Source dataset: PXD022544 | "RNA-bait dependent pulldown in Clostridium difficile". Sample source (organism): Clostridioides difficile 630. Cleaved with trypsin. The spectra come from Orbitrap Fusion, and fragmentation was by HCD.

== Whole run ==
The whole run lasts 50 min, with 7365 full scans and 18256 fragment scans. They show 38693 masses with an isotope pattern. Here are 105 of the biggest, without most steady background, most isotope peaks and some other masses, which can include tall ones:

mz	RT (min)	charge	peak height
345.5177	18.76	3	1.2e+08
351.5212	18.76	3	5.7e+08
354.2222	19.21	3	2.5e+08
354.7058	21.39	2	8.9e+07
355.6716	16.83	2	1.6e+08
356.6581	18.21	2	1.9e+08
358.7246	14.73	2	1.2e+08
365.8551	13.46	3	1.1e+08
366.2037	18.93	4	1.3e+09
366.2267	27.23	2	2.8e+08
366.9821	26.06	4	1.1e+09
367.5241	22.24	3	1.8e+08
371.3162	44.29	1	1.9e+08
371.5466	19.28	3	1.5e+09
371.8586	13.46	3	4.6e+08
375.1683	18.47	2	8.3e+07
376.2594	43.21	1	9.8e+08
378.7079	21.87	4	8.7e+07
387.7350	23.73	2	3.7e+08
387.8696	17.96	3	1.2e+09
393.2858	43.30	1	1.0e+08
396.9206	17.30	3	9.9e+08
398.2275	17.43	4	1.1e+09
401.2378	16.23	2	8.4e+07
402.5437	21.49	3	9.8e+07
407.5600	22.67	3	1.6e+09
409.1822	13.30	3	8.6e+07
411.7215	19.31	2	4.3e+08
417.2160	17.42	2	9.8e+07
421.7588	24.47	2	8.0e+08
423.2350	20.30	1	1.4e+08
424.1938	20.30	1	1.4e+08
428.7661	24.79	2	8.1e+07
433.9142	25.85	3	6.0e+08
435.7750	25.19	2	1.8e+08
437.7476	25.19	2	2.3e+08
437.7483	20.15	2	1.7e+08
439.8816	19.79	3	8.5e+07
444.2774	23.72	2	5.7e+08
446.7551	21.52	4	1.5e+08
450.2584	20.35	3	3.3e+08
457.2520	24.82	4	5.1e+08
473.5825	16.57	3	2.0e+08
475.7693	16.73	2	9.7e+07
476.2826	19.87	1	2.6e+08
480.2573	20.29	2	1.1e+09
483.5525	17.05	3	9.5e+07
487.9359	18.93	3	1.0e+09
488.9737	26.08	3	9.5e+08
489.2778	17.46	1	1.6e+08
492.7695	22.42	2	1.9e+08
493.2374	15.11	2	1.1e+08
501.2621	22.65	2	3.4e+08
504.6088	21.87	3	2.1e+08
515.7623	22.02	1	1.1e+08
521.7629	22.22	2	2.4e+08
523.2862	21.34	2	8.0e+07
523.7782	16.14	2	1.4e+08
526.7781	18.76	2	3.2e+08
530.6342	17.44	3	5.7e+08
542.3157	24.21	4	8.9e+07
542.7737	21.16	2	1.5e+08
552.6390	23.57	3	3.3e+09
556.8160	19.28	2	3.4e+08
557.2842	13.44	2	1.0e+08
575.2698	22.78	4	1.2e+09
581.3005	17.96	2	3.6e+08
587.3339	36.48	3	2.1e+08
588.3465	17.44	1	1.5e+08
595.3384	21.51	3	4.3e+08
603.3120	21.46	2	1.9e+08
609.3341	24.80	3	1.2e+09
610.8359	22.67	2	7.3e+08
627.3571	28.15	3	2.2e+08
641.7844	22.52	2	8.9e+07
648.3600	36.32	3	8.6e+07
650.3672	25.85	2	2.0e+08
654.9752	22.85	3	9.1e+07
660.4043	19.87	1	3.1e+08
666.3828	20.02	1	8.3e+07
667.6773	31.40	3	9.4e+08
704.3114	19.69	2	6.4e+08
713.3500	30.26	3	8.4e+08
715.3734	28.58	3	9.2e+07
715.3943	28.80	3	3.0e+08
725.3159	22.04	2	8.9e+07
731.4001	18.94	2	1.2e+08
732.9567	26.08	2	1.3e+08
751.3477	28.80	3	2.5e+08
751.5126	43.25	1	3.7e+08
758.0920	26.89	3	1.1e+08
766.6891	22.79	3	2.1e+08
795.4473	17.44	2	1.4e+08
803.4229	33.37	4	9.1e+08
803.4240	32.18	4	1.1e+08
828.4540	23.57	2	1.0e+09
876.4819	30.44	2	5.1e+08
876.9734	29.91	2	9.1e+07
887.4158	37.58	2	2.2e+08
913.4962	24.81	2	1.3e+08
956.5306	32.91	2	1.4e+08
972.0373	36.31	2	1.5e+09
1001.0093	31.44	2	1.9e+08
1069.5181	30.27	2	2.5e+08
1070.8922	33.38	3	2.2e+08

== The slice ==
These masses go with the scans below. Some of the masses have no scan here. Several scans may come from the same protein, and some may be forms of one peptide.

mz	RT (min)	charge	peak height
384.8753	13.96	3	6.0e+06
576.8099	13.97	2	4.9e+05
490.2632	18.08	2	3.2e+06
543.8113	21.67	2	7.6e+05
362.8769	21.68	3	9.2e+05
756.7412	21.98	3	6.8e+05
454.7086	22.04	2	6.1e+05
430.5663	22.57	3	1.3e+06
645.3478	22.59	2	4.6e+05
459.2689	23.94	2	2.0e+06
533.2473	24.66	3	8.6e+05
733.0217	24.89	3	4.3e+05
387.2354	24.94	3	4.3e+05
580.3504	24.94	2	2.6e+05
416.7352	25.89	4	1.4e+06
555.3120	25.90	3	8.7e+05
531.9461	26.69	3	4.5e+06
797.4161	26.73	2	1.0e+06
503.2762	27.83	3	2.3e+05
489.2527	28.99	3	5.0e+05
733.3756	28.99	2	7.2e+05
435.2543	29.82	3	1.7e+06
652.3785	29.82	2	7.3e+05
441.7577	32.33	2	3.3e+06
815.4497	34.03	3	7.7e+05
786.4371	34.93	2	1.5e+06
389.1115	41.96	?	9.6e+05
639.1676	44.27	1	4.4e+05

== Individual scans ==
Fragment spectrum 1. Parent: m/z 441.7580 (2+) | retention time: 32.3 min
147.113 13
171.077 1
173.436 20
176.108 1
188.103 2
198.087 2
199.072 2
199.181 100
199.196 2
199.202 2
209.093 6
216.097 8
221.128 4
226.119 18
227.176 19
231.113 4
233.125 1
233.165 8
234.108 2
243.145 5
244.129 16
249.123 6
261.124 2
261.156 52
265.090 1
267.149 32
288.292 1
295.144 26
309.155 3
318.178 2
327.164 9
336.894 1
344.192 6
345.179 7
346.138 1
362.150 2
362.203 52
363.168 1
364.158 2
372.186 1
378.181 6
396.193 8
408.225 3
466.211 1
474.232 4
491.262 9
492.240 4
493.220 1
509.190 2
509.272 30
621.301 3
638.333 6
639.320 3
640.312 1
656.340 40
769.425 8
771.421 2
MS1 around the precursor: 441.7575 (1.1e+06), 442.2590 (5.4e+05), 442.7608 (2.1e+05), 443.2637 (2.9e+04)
Peptide: LLFFTNK 99%
From: DNA gyrase subunit A (gyrA, Q18C90)
What each peak is:
- 147.113: y1
- 261.156: y2
- 362.203: y3
- 509.272: y4
- 656.340: y5
- 769.425: y6
- 227.176: b2
- 243.145: y2-H2O
- 244.129: y2-NH3
- 344.192: y3-H2O
- 345.179: y3-NH3
- 491.262: y4-H2O
- 492.240: y4-NH3
- 638.333: y5-H2O
- 639.320: y5-NH3
- 199.181: a2
- 188.103: internal TN-CO
- 198.087: internal TN-H2O
- 216.097: internal TN
- 221.128: internal FT-CO
- 231.113: internal FT-H2O
- 249.123: internal FT
- 267.149: internal FF-CO
- 295.144: internal FF
- 363.168: internal FTN
- 378.181: internal FFT-H2O
- 396.193: internal FFT

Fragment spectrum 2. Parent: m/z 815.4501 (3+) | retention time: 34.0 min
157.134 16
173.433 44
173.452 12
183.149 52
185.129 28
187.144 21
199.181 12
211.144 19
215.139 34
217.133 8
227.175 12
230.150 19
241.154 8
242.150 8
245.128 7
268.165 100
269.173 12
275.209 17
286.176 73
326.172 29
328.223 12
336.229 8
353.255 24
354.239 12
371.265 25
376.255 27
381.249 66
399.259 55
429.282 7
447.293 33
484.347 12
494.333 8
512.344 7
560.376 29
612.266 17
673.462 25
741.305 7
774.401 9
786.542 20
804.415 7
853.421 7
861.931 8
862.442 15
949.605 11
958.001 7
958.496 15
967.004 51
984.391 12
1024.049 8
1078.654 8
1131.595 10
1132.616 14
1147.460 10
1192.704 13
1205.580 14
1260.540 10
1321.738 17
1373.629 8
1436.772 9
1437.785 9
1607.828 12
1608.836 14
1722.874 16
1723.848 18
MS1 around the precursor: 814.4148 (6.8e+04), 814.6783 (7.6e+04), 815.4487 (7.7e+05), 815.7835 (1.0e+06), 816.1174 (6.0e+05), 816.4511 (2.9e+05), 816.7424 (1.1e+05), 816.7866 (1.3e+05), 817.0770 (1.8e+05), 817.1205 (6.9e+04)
Peptide: IATLIPIDGNDENEYLLLATKK 99%
From: DNA gyrase subunit A (gyrA, Q18C90)
What each peak is:
- 275.209: y2
- 376.255: y3
- 447.293: y4
- 560.376: y5
- 673.462: y6
- 786.542: y7
- 949.605: y8
- 1078.654: y9
- 1192.704: y10
- 1321.738: y11
- 1436.772: y12
- 1607.828: y14
- 804.415: y14(2+)
- 1722.874: y15
- 861.931: y15(2+)
- 967.004: y17(2+)
- 185.129: b2
- 286.176: b3
- 399.259: b4
- 512.344: b5
- 429.282: y4-H2O
- 328.223: y6-H2O(2+)
- 853.421: y15-NH3(2+)
- 958.001: y17-H2O(2+)
- 958.496: y17-NH3(2+)
- 268.165: b3-H2O
- 381.249: b4-H2O
- 494.333: b5-H2O
- 157.134: a2
- 371.265: a4
- 484.347: a5
- 183.149: internal IP-CO
- 187.144: internal TL-CO
- 199.181: internal LI-CO
- 211.144: internal IP
- 215.139: internal TL
- 227.175: internal LI
- 230.150: internal TK
- 326.172: internal PID
- 612.266: internal PIDGND
- 1437.785: y12 isotope
- 1608.836: y14 isotope

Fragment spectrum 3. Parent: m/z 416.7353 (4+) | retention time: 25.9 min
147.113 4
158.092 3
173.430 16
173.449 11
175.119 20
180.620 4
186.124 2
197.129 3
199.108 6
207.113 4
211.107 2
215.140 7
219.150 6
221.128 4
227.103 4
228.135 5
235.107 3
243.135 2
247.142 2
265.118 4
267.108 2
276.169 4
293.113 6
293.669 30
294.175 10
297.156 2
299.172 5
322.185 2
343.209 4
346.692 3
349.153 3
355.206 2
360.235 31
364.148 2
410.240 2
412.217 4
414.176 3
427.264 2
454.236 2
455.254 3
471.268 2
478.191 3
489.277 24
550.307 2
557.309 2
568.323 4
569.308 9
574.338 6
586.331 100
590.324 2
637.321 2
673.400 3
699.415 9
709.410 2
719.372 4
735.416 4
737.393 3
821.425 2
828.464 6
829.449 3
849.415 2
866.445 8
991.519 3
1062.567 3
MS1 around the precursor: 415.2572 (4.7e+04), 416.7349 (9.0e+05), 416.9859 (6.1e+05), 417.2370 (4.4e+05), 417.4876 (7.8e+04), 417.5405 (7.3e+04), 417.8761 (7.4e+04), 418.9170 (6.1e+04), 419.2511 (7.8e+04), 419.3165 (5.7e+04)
Peptide: VFKLNAYEIPEGKR 99%
From: DNA gyrase subunit A (gyrA, Q18C90)
What each peak is:
- 175.119: y1
- 360.235: y3
- 180.620: y3(2+)
- 489.277: y4
- 586.331: y5
- 293.669: y5(2+)
- 699.415: y6
- 828.464: y7
- 991.519: y8
- 1062.567: y9
- 247.142: b2
- 673.400: b6
- 158.092: y1-NH3
- 343.209: y3-NH3
- 471.268: y4-H2O
- 568.323: y5-H2O
- 569.308: y5-NH3
- 219.150: a2
- 186.124: internal GK
- 199.108: internal PE-CO
- 207.113: internal AY-CO
- 215.140: internal EI-CO
- 227.103: internal PE
- 228.135: internal LN
- 235.107: internal AY
- 243.135: internal EI
- 265.118: internal YE-CO
- 276.169: internal FK
- 293.113: internal YE
- 299.172: internal LNA
- 349.153: internal NAY
- 364.148: internal AYE
- 412.217: internal PEGK
- 427.264: internal KLNA
- 478.191: internal NAYE

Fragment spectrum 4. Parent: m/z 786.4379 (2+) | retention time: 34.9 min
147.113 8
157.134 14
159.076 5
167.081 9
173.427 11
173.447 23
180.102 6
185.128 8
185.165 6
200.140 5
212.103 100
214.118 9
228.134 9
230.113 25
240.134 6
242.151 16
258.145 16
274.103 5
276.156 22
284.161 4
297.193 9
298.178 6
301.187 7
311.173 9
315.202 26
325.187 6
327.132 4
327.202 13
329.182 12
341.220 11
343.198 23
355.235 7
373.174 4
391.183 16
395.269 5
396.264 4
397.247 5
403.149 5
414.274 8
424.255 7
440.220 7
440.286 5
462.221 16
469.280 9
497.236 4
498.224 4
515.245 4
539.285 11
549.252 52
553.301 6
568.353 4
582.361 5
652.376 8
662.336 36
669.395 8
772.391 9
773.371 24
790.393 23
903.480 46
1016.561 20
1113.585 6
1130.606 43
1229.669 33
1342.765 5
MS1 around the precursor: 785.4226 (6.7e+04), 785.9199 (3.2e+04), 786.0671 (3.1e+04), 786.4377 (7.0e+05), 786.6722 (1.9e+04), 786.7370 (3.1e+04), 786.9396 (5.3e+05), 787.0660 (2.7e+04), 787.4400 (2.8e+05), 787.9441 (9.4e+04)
Peptide: GTAIVNLLQLSADEK 99%
From: DNA gyrase subunit A (gyrA, Q18C90)
What each peak is:
- 147.113: y1
- 276.156: y2
- 391.183: y3
- 462.221: y4
- 549.252: y5
- 662.336: y6
- 790.393: y7
- 903.480: y8
- 1016.561: y9
- 1130.606: y10
- 1229.669: y11
- 1342.765: y12
- 159.076: b2
- 230.113: b3
- 343.198: b4
- 669.395: b7
- 258.145: y2-H2O
- 373.174: y3-H2O
- 772.391: y7-H2O
- 773.371: y7-NH3
- 1113.585: y10-NH3
- 212.103: b3-H2O
- 325.187: b4-H2O
- 424.255: b5-H2O
- 539.285: b6-NH3
- 315.202: a4
- 157.134: internal AI-CO
- 185.128: internal AI
- 200.140: internal NL-CO
- 214.118: internal VN
- 228.134: internal NL
- 242.151: internal LQ
- 274.103: internal SAD
- 311.173: internal QLS-H2O
- 327.202: internal IVN
- 329.182: internal QLS
- 341.220: internal NLL
- 355.235: internal LLQ
- 403.149: internal SADE
- 440.286: internal IVNL
- 469.280: internal NLLQ

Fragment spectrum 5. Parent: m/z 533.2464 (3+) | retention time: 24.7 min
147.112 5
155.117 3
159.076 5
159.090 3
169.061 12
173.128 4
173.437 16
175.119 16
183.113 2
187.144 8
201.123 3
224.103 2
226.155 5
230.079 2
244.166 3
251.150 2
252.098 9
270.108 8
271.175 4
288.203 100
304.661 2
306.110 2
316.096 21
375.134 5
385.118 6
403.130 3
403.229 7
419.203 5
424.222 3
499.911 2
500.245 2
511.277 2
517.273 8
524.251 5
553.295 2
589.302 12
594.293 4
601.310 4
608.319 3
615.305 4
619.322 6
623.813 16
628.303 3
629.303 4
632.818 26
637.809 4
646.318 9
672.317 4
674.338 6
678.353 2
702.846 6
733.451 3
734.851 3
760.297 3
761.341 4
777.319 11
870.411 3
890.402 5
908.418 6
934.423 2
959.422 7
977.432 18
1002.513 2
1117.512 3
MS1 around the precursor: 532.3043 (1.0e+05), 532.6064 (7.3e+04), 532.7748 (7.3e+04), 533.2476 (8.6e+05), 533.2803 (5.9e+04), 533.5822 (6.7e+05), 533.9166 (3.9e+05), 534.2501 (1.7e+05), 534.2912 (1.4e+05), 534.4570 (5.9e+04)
Peptide: EGM[Oxidation]SIRFDENDIR 99%
From: DNA gyrase subunit A (gyrA, Q18C90)
What each peak is:
- 175.119: y1
- 288.203: y2
- 403.229: y3
- 517.273: y4
- 646.318: y5
- 761.341: y6
- 908.418: y7
- 589.302: y9(2+)
- 632.818: y10(2+)
- 734.851: y12(2+)
- 419.203: b7(2+)
- 271.175: y2-NH3
- 500.245: y4-NH3
- 628.303: y5-H2O
- 890.402: y7-H2O
- 524.251: y8-NH3(2+)
- 623.813: y10-H2O(2+)
- 702.846: y12-CH4SO(2+)
- 169.061: b2-H2O
- 270.108: b3-CH4SO
- 316.096: b3-H2O
- 403.130: b4-H2O
- 672.317: b6-H2O
- 934.423: b8-H2O
- 159.076: a2
- 306.110: a3
- 173.128: internal SI-CO
- 183.113: internal SI-H2O
- 201.123: internal SI
- 230.079: internal ND

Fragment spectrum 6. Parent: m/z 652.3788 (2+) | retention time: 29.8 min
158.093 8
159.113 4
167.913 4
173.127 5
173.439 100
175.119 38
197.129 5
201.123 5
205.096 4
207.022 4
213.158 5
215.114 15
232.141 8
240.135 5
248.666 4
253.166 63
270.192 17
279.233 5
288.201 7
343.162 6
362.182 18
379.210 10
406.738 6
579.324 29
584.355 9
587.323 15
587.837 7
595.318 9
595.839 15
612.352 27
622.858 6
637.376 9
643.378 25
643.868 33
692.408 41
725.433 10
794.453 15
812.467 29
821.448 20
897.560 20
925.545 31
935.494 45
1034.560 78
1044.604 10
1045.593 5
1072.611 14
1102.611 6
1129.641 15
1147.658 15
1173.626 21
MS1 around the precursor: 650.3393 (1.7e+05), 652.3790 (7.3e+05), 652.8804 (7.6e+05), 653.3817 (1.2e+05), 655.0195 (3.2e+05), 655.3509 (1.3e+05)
Peptide: IRVNEISLFGR 99%
From: DNA gyrase subunit A (gyrA, Q18C90)
What each peak is:
- 175.119: y1
- 232.141: y2
- 379.210: y3
- 579.324: y5
- 692.408: y6
- 821.448: y7
- 935.494: y8
- 1034.560: y9
- 595.839: y10(2+)
- 270.192: b2
- 612.352: b5
- 725.433: b6
- 812.467: b7
- 406.738: b7(2+)
- 925.545: b8
- 1072.611: b9
- 1129.641: b10
- 158.093: y1-NH3
- 215.114: y2-NH3
- 362.182: y3-NH3
- 1173.626: y10-NH3
- 587.323: y10-NH3(2+)
- 253.166: b2-NH3
- 595.318: b5-NH3
- 794.453: b7-H2O
- 584.355: a5
- 643.378: precursor-H2O(2+)
- 643.868: precursor-NH3(2+)
- 173.127: internal IS-CO
- 201.123: internal IS
- 205.096: internal FG
- 343.162: internal VNE

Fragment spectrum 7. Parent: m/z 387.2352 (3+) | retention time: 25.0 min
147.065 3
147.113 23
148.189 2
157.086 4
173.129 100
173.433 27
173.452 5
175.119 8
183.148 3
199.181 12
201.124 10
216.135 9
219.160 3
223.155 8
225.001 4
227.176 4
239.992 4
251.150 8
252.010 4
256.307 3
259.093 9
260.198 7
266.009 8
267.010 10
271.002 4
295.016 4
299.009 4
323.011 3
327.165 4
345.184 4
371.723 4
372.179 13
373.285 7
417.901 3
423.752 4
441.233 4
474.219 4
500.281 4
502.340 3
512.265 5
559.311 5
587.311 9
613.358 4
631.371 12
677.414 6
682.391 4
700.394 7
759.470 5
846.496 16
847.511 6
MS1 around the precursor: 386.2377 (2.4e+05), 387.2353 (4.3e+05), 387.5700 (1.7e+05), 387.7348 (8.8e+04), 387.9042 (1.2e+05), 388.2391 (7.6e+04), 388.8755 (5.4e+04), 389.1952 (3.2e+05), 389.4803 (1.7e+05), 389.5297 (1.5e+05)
Peptide: SLISKEELIK 95%
From: Toxin A (tcdA, P16154)
What each peak is:
- 147.113: y1
- 260.198: y2
- 373.285: y3
- 631.371: y5
- 759.470: y6
- 846.496: y7
- 423.752: y7(2+)
- 201.124: b2
- 613.358: y5-H2O
- 371.723: y6-NH3(2+)
- 173.129: a2
- 199.181: internal LI-CO
- 216.135: internal SK
- 227.176: internal LI
- 259.093: internal EE
- 372.179: internal EEL
- 474.219: internal SKEE

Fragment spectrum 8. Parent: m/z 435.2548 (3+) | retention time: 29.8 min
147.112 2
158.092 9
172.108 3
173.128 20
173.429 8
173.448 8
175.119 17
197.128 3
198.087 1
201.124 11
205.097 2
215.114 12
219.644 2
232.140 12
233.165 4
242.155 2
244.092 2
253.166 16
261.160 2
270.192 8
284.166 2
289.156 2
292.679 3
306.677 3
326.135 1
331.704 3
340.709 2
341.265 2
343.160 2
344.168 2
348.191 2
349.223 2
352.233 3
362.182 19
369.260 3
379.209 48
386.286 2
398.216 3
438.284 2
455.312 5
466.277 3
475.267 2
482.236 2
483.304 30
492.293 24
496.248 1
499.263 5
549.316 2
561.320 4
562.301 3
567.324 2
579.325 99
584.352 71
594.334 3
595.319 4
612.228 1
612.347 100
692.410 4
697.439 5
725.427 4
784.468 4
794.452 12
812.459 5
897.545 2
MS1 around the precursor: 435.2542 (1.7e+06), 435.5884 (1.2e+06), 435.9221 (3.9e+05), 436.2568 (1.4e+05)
The same neutral mass as scan 6, in a different charge state and at about the same time. The peaks in common include that scan's b5, b6, b7, y1, y2, y3, y5 and y6.
Peptide: IRVNEISLFGR 99%
From: DNA gyrase subunit A (gyrA, Q18C90)
What each peak is:
- 175.119: y1
- 232.140: y2
- 379.209: y3
- 492.293: y4
- 579.325: y5
- 692.410: y6
- 270.192: b2
- 369.260: b3
- 483.304: b4
- 242.155: b4(2+)
- 612.347: b5
- 306.677: b5(2+)
- 725.427: b6
- 812.459: b7
- 158.092: y1-NH3
- 215.114: y2-NH3
- 362.182: y3-NH3
- 475.267: y4-NH3
- 562.301: y5-NH3
- 253.166: b2-NH3
- 352.233: b3-NH3
- 466.277: b4-NH3
- 594.334: b5-H2O
- 595.319: b5-NH3
- 794.452: b7-H2O
- 341.265: a3
- 455.312: a4
- 584.352: a5
- 697.439: a6
- 784.468: a7
- 173.128: internal IS-CO
- 201.124: internal IS
- 205.097: internal FG
- 233.165: internal LF-CO
- 244.092: internal NE
- 261.160: internal LF
- 343.160: internal VNE
- 348.191: internal SLF
- 499.263: internal RVNE

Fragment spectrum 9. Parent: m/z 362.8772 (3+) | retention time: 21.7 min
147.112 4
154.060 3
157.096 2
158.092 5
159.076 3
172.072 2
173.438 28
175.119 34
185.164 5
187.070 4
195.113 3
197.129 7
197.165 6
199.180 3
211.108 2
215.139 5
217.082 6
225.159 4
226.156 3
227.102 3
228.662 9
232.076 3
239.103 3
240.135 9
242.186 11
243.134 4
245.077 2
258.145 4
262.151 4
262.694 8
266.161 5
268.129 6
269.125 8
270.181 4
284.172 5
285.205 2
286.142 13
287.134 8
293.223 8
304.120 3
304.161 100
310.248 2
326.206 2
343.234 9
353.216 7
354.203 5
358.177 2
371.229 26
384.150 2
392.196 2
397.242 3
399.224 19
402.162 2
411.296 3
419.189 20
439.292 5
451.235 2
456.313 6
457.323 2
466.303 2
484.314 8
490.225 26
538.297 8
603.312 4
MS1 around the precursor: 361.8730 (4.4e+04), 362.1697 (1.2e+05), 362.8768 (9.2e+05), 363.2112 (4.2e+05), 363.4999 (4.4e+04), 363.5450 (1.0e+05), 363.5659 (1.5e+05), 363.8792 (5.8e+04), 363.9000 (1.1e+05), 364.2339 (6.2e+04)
Peptide: LKEILADER 99%
From: DNA gyrase subunit A (gyrA, Q18C90)
What each peak is:
- 175.119: y1
- 304.161: y2
- 419.189: y3
- 490.225: y4
- 603.312: y5
- 242.186: b2
- 371.229: b3
- 484.314: b4
- 158.092: y1-NH3
- 287.134: y2-NH3
- 402.162: y3-NH3
- 225.159: b2-NH3
- 353.216: b3-H2O
- 354.203: b3-NH3
- 466.303: b4-H2O
- 326.206: b6-NH3(2+)
- 343.234: a3
- 159.076: internal AD-CO
- 187.070: internal AD
- 215.139: internal EI-CO
- 217.082: internal DE-CO
- 240.135: internal KE-H2O
- 243.134: internal EI
- 245.077: internal DE
- 258.145: internal KE

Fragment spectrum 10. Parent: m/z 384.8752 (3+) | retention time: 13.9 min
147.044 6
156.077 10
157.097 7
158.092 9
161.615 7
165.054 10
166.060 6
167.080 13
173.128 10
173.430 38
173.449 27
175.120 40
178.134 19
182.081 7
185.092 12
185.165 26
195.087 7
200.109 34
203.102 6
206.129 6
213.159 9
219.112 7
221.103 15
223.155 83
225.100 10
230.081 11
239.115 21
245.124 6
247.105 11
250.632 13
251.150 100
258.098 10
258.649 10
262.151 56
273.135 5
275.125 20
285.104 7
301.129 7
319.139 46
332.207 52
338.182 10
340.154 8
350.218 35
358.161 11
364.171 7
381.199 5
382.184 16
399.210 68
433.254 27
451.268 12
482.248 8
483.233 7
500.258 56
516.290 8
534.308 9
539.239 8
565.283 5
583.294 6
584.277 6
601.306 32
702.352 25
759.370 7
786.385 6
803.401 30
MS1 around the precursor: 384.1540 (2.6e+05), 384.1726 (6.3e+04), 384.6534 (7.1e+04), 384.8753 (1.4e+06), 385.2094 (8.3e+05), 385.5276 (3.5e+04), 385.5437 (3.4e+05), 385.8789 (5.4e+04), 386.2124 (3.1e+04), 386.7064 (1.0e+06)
Peptide: HLVTTTTHSR 99%
From: DNA gyrase subunit A (gyrA, Q18C90)
What each peak is:
- 175.120: y1
- 262.151: y2
- 399.210: y3
- 200.109: y3(2+)
- 500.258: y4
- 250.632: y4(2+)
- 601.306: y5
- 702.352: y6
- 803.401: y7
- 251.150: b2
- 350.218: b3
- 451.268: b4
- 158.092: y1-NH3
- 245.124: y2-NH3
- 381.199: y3-H2O
- 382.184: y3-NH3
- 482.248: y4-H2O
- 483.233: y4-NH3
- 583.294: y5-H2O
- 584.277: y5-NH3
- 332.207: b3-H2O
- 433.254: b4-H2O
- 534.308: b5-H2O
- 223.155: a2
- 185.092: internal TT-H2O
- 185.165: internal LV-CO
- 203.102: internal TT
- 213.159: internal LV
- 221.103: internal TH-H2O
- 225.100: internal HS
- 239.115: internal TH

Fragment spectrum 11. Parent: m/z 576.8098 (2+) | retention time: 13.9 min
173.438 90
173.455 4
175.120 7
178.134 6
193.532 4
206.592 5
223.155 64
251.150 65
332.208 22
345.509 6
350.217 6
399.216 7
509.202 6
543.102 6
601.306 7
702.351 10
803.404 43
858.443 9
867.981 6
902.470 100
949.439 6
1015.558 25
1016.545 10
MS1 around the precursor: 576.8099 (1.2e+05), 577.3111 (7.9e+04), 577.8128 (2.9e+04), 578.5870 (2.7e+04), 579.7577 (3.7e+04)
The same neutral mass as scan 10, at another charge and at about the same time. Shared peaks include that scan's b2, b3, y1, y3, y5, y6 and y7.
Peptide: HLVTTTTHSR 99%
From: DNA gyrase subunit A (gyrA, Q18C90)
What each peak is:
- 175.120: y1
- 399.216: y3
- 601.306: y5
- 702.351: y6
- 803.404: y7
- 902.470: y8
- 1015.558: y9
- 251.150: b2
- 350.217: b3
- 332.208: b3-H2O
- 223.155: a2

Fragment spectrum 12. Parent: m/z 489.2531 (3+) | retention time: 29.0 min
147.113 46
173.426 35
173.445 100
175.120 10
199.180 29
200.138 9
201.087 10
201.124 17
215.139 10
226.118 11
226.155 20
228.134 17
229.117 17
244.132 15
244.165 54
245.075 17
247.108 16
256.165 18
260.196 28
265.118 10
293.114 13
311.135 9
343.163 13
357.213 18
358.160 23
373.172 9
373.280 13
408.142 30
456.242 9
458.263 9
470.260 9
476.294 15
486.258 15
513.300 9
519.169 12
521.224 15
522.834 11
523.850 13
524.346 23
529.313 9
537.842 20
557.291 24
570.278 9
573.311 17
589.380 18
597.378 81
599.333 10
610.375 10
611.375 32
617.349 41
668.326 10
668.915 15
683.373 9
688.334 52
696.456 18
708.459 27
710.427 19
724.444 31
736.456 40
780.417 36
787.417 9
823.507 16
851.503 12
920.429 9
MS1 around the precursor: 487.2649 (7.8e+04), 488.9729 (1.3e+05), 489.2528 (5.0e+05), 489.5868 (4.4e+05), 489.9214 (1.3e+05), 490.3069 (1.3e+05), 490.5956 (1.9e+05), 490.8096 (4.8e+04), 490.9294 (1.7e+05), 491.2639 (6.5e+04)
Peptide: DKIEAEYEDLIK 99%
From: DNA gyrase subunit A (gyrA, Q18C90)
What each peak is:
- 147.113: y1
- 260.196: y2
- 373.280: y3
- 617.349: y5
- 780.417: y6
- 244.132: b2
- 357.213: b3
- 486.258: b4
- 557.291: b5
- 599.333: y5-H2O
- 226.118: b2-H2O
- 668.326: b6-H2O
- 458.263: a4
- 358.160: internal EDL
- 408.142: internal YED
- 521.224: internal YEDL

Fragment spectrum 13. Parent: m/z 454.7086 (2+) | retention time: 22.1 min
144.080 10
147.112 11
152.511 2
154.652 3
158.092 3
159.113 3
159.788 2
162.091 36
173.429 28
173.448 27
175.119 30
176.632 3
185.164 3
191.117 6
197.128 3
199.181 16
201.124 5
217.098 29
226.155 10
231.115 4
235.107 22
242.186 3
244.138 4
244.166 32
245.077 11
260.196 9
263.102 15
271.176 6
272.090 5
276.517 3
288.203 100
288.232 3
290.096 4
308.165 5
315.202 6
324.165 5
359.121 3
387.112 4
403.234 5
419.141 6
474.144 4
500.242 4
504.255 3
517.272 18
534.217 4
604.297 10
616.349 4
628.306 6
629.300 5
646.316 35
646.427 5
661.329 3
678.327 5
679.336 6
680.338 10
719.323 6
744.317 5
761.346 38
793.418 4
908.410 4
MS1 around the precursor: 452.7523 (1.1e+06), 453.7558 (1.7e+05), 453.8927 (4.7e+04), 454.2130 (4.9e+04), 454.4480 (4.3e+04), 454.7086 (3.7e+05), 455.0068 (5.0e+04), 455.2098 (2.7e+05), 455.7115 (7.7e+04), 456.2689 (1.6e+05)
Compared with scan 5, this peptide measures about 689.31 Da lighter. The peaks in common include that scan's y1, y2, y3, y4, y5 and y6.
Peptide: FDENDIR 99%
From: DNA gyrase subunit A (gyrA, Q18C90)
What each peak is:
- 175.119: y1
- 288.203: y2
- 403.234: y3
- 517.272: y4
- 646.316: y5
- 761.346: y6
- 263.102: b2
- 158.092: y1-NH3
- 271.176: y2-NH3
- 500.242: y4-NH3
- 628.306: y5-H2O
- 744.317: y6-NH3
- 235.107: a2
- 908.410: precursor
- 245.077: internal DE
- 359.121: internal DEN
- 474.144: internal DEND

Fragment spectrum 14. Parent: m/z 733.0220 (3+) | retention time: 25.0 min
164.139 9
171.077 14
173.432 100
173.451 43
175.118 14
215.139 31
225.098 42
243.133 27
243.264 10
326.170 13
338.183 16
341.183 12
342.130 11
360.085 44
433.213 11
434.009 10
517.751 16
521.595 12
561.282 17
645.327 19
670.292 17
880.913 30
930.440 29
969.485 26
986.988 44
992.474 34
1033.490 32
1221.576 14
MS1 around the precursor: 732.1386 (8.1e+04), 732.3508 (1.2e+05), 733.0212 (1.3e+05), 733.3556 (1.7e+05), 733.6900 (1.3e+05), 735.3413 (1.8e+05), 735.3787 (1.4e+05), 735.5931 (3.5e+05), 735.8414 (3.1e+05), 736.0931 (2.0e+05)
Peptide: SHLVSEYNRDETVLESYR 90%
From: Toxin A (tcdA, P16154)
What each peak is:
- 175.118: y1
- 880.913: y14(2+)
- 986.988: y16(2+)
- 225.098: b2
- 338.183: b3
- 930.440: b8

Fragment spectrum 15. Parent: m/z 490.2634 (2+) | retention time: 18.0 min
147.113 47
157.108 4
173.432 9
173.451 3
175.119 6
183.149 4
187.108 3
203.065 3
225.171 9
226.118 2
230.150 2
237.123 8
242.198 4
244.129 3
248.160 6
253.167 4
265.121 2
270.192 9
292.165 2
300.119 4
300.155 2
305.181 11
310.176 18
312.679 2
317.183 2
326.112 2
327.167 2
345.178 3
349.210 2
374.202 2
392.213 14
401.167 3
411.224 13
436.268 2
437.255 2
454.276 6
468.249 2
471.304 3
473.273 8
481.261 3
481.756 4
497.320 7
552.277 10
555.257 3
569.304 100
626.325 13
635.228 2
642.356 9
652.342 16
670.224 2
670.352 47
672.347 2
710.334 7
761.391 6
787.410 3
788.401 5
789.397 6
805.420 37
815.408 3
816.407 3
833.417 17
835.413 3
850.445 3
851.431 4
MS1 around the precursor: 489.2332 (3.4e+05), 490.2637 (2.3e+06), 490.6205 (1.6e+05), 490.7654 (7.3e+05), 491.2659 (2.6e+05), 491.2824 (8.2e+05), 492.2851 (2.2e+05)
Peptide: RLPSDTYK 99%
From: DNA gyrase subunit A (gyrA, Q18C90)
What each peak is:
- 147.113: y1
- 310.176: y2
- 411.224: y3
- 710.334: y6
- 270.192: b2
- 454.276: b4
- 569.304: b5
- 670.352: b6
- 833.417: b7
- 292.165: y2-H2O
- 253.167: b2-NH3
- 436.268: b4-H2O
- 437.255: b4-NH3
- 552.277: b5-NH3
- 652.342: b6-H2O
- 327.167: b6-NH3(2+)
- 815.408: b7-H2O
- 242.198: a2
- 642.356: a6
- 805.420: a7
- 481.261: precursor-H2O(2+)
- 203.065: internal SD
- 237.123: internal TY-CO
- 265.121: internal TY
- 300.119: internal PSD
- 401.167: internal PSDT
- 816.407: b7-H2O isotope

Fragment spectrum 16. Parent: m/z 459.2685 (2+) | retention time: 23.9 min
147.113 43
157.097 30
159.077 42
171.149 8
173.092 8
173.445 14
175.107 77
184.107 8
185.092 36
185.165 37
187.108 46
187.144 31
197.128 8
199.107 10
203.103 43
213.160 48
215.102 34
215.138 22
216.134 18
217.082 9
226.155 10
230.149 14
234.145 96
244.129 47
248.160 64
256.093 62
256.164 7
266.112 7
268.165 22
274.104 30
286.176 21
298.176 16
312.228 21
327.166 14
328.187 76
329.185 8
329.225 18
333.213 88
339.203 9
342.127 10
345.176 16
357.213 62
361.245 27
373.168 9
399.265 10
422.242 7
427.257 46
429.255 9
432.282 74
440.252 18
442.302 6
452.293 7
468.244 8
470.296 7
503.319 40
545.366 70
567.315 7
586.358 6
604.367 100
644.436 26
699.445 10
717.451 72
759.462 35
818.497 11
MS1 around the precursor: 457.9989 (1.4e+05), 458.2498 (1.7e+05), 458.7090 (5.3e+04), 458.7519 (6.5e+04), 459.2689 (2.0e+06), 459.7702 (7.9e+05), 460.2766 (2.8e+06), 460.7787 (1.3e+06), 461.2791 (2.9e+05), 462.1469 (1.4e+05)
Peptide: GTDVLVVSK 99%
From: DNA gyrase subunit A (gyrA, Q18C90)
What each peak is:
- 147.113: y1
- 234.145: y2
- 333.213: y3
- 432.282: y4
- 545.366: y5
- 644.436: y6
- 759.462: y7
- 159.077: b2
- 274.104: b3
- 373.168: b4
- 216.134: y2-H2O
- 422.242: y8-NH3(2+)
- 256.093: b3-H2O
- 468.244: b5-H2O
- 567.315: b6-H2O
- 345.176: a4
- 268.165: internal VVS-H2O
- 286.176: internal VVS
- 312.228: internal VLV
- 328.187: internal DVL
- 427.257: internal DVLV

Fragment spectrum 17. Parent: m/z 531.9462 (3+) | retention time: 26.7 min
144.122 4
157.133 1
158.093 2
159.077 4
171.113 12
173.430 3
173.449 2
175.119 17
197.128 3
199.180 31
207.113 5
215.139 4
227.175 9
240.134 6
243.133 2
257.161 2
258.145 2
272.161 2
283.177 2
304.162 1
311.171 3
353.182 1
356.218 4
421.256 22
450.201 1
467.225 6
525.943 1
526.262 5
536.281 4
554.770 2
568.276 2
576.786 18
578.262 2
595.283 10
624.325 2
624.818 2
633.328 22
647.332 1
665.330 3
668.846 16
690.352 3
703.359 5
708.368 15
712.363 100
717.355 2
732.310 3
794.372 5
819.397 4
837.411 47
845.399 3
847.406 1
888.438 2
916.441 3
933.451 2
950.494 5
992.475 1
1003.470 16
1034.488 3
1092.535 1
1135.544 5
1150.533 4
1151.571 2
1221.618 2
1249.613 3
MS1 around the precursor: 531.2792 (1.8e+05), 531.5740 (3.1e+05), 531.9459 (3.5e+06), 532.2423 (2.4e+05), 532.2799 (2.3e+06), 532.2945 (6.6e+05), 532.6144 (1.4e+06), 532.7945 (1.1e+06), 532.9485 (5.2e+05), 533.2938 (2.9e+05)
Peptide: GISALTTREEDFVR 99%
From: DNA gyrase subunit A (gyrA, Q18C90)
What each peak is:
- 175.119: y1
- 421.256: y3
- 536.281: y4
- 665.330: y5
- 794.372: y6
- 526.262: y8(2+)
- 576.786: y9(2+)
- 633.328: y10(2+)
- 668.846: y11(2+)
- 712.363: y12(2+)
- 171.113: b2
- 258.145: b3
- 158.093: y1-NH3
- 257.161: y2-NH3
- 933.451: y7-NH3
- 467.225: y7-NH3(2+)
- 1034.488: y8-NH3
- 1135.544: y9-NH3
- 568.276: y9-NH3(2+)
- 624.325: y10-H2O(2+)
- 624.818: y10-NH3(2+)
- 703.359: y12-H2O(2+)
- 240.134: b3-H2O
- 311.171: b4-H2O
- 525.943: precursor-H2O(3+)
- 159.077: internal SA
- 197.128: internal LT-H2O
- 215.139: internal LT
- 272.161: internal ISA

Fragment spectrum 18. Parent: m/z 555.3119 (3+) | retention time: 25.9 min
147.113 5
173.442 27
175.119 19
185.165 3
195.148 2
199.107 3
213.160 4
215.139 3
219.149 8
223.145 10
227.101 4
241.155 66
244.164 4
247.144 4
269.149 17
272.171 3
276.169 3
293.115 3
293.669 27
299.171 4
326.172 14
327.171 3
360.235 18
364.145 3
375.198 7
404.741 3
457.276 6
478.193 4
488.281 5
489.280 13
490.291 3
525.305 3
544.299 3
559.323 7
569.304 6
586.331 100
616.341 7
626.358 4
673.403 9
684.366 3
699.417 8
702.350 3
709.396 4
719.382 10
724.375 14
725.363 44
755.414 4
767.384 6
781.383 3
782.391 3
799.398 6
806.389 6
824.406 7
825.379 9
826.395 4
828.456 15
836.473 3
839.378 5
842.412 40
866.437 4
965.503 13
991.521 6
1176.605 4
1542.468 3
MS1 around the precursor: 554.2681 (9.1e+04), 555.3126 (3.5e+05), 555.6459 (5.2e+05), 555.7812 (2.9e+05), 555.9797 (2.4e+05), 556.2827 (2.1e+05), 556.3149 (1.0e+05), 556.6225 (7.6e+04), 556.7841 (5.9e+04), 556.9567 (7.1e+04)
The same neutral mass as scan 3, in a different charge state and at about the same time. Recurring here: that scan's y1, y3, y4, y5, y5(2+), y6, y7 and y8.
Peptide: VFKLNAYEIPEGKR 99%
From: DNA gyrase subunit A (gyrA, Q18C90)
What each peak is:
- 175.119: y1
- 360.235: y3
- 489.280: y4
- 586.331: y5
- 293.669: y5(2+)
- 699.417: y6
- 828.456: y7
- 991.521: y8
- 1176.605: y10
- 709.396: y12(2+)
- 247.144: b2
- 673.403: b6
- 836.473: b7
- 965.503: b8
- 569.304: y5-NH3
- 219.149: a2
- 299.171: internal LNA
- 478.193: internal NAYE

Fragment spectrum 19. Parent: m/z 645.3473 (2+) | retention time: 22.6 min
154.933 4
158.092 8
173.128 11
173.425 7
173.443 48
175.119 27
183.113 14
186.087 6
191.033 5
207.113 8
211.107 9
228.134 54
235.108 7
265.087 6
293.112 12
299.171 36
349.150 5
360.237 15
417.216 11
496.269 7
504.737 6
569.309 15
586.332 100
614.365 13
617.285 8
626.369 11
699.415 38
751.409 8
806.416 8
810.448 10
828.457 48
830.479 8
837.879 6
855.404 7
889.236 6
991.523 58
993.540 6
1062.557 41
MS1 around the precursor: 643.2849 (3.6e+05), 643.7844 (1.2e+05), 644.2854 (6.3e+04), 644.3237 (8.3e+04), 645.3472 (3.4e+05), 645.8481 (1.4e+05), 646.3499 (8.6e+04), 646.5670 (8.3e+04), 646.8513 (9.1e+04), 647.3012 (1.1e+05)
Relative to scan 3, this peptide measures about 374.23 Da lighter. Shared peaks include scan 3's y1, y3, y5, y6, y7, y8 and y9. Shifted by that mass: scan 3's b6 to 299.171 (b3 here).
Peptide: LNAYEIPEGKR 99%
From: DNA gyrase subunit A (gyrA, Q18C90)
What each peak is:
- 175.119: y1
- 360.237: y3
- 586.332: y5
- 699.415: y6
- 828.457: y7
- 991.523: y8
- 496.269: y8(2+)
- 1062.557: y9
- 228.134: b2
- 299.171: b3
- 158.092: y1-NH3
- 569.309: y5-NH3
- 810.448: y7-H2O
- 211.107: b2-NH3
- 186.087: internal NA
- 207.113: internal AY-CO
- 235.108: internal AY
- 293.112: internal YE
- 349.150: internal NAY

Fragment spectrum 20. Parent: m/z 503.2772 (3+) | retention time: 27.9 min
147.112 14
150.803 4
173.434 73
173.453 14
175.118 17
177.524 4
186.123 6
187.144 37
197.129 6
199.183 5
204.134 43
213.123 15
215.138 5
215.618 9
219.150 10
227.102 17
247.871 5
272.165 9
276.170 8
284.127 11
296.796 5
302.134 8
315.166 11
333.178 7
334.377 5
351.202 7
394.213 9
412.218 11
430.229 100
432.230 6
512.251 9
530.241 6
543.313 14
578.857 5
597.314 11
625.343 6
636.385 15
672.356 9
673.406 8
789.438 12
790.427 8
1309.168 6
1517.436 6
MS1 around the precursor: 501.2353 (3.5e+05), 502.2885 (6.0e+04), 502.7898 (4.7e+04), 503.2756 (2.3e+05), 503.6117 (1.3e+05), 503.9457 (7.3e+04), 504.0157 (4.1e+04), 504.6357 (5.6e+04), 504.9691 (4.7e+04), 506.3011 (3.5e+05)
Relative to scan 3, this peptide measures about 156.10 Da lighter. Recurring here: scan 3's b6. Shifted by that mass, divided by the ion's charge: scan 3's y3 to 204.134 (y2 here), y4 to 333.178 (y3 here), y5 to 430.229 (y4 here), y5(2+) to 215.618 (y4(2+) here), y6 to 543.313 (y5 here).
Peptide: VFKLNAYEIPEGK 99%
From: DNA gyrase subunit A (gyrA, Q18C90)
What each peak is:
- 147.112: y1
- 204.134: y2
- 333.178: y3
- 430.229: y4
- 215.618: y4(2+)
- 543.313: y5
- 672.356: y6
- 673.406: b6
- 186.123: y2-H2O
- 315.166: y3-H2O
- 412.218: y4-H2O
- 219.150: a2
- 227.102: internal PE
- 276.170: internal FK
- 284.127: internal PEG

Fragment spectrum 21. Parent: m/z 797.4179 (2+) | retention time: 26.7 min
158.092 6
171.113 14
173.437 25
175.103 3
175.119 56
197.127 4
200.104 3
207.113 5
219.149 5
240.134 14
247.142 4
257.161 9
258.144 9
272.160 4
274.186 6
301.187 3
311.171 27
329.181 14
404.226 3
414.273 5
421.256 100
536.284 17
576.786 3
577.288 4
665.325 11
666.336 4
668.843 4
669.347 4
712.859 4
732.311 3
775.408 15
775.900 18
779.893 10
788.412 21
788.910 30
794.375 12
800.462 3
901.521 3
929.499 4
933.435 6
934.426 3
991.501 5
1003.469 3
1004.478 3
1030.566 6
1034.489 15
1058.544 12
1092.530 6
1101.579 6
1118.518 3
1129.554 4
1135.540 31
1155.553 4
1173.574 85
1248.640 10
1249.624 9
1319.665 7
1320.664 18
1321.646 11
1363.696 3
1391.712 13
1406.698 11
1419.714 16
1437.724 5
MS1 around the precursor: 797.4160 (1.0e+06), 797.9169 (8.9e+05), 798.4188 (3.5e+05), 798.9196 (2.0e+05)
The same neutral mass as scan 17, at another charge and at about the same time. The peaks in common include scan 17's b3, y1, y3, y4, y5, y6, y9(2+) and y11(2+).
Peptide: GISALTTREEDFVR 99%
From: DNA gyrase subunit A (gyrA, Q18C90)
What each peak is:
- 175.119: y1
- 274.186: y2
- 421.256: y3
- 536.284: y4
- 665.325: y5
- 794.375: y6
- 576.786: y9(2+)
- 668.843: y11(2+)
- 171.113: b2
- 258.144: b3
- 329.181: b4
- 800.462: b8
- 929.499: b9
- 1058.544: b10
- 1173.574: b11
- 1419.714: b13
- 158.092: y1-NH3
- 257.161: y2-NH3
- 404.226: y3-NH3
- 933.435: y7-NH3
- 1034.489: y8-NH3
- 1135.540: y9-NH3
- 1319.665: y11-NH3
- 1406.698: y12-NH3
- 240.134: b3-H2O
- 311.171: b4-H2O
- 1155.553: b11-H2O
- 301.187: a4
- 1391.712: a13
- 788.412: precursor-H2O(2+)
- 788.910: precursor-NH3(2+)
- 219.149: internal FV-CO
- 247.142: internal FV
- 272.160: internal ISA
- 577.288: y9(2+) isotope
- 669.347: y11(2+) isotope

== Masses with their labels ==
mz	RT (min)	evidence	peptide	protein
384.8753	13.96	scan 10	HLVTTTTHSR	gyrA
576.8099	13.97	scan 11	HLVTTTTHSR	gyrA
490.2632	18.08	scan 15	RLPSDTYK	gyrA
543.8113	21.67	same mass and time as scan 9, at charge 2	LKEILADER	gyrA
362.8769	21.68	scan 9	LKEILADER	gyrA
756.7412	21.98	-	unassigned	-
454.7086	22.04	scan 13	FDENDIR	gyrA
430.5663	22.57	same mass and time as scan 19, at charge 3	LNAYEIPEGKR	gyrA
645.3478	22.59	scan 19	LNAYEIPEGKR	gyrA
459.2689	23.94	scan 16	GTDVLVVSK	gyrA
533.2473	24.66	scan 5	EGM[Oxidation]SIRFDENDIR	gyrA
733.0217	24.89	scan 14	SHLVSEYNRDETVLESYR	tcdA
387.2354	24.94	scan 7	SLISKEELIK	tcdA
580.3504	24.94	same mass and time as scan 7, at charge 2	SLISKEELIK	tcdA
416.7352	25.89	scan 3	VFKLNAYEIPEGKR	gyrA
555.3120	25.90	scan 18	VFKLNAYEIPEGKR	gyrA
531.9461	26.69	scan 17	GISALTTREEDFVR	gyrA
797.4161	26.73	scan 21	GISALTTREEDFVR	gyrA
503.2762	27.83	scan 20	VFKLNAYEIPEGK	gyrA
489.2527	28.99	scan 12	DKIEAEYEDLIK	gyrA
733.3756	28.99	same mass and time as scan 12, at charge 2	DKIEAEYEDLIK	gyrA
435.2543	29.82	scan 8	IRVNEISLFGR	gyrA
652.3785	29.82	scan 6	IRVNEISLFGR	gyrA
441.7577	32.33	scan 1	LLFFTNK	gyrA
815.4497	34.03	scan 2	IATLIPIDGNDENEYLLLATKK	gyrA
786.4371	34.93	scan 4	GTAIVNLLQLSADEK	gyrA
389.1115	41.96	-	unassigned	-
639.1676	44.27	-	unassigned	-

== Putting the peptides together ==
- Scans 1, 2, 3, 4, 5, 6, 8, 9, 10, 11, 12, 13, 15, 16, 17, 18, 19, 20 and 21: 15 peptides of DNA gyrase subunit A (gyrA, Q18C90). These scans cover residues 436-447, 452-460, 515-522, 530-560, 563-576, 580-616, 664-676, 705-713 and 771-781 of its 808 residues.
- Scans 7 and 14: 2 peptides of Toxin A (tcdA, P16154). These scans cover residues 2-11 and 207-224 of its 2710 residues.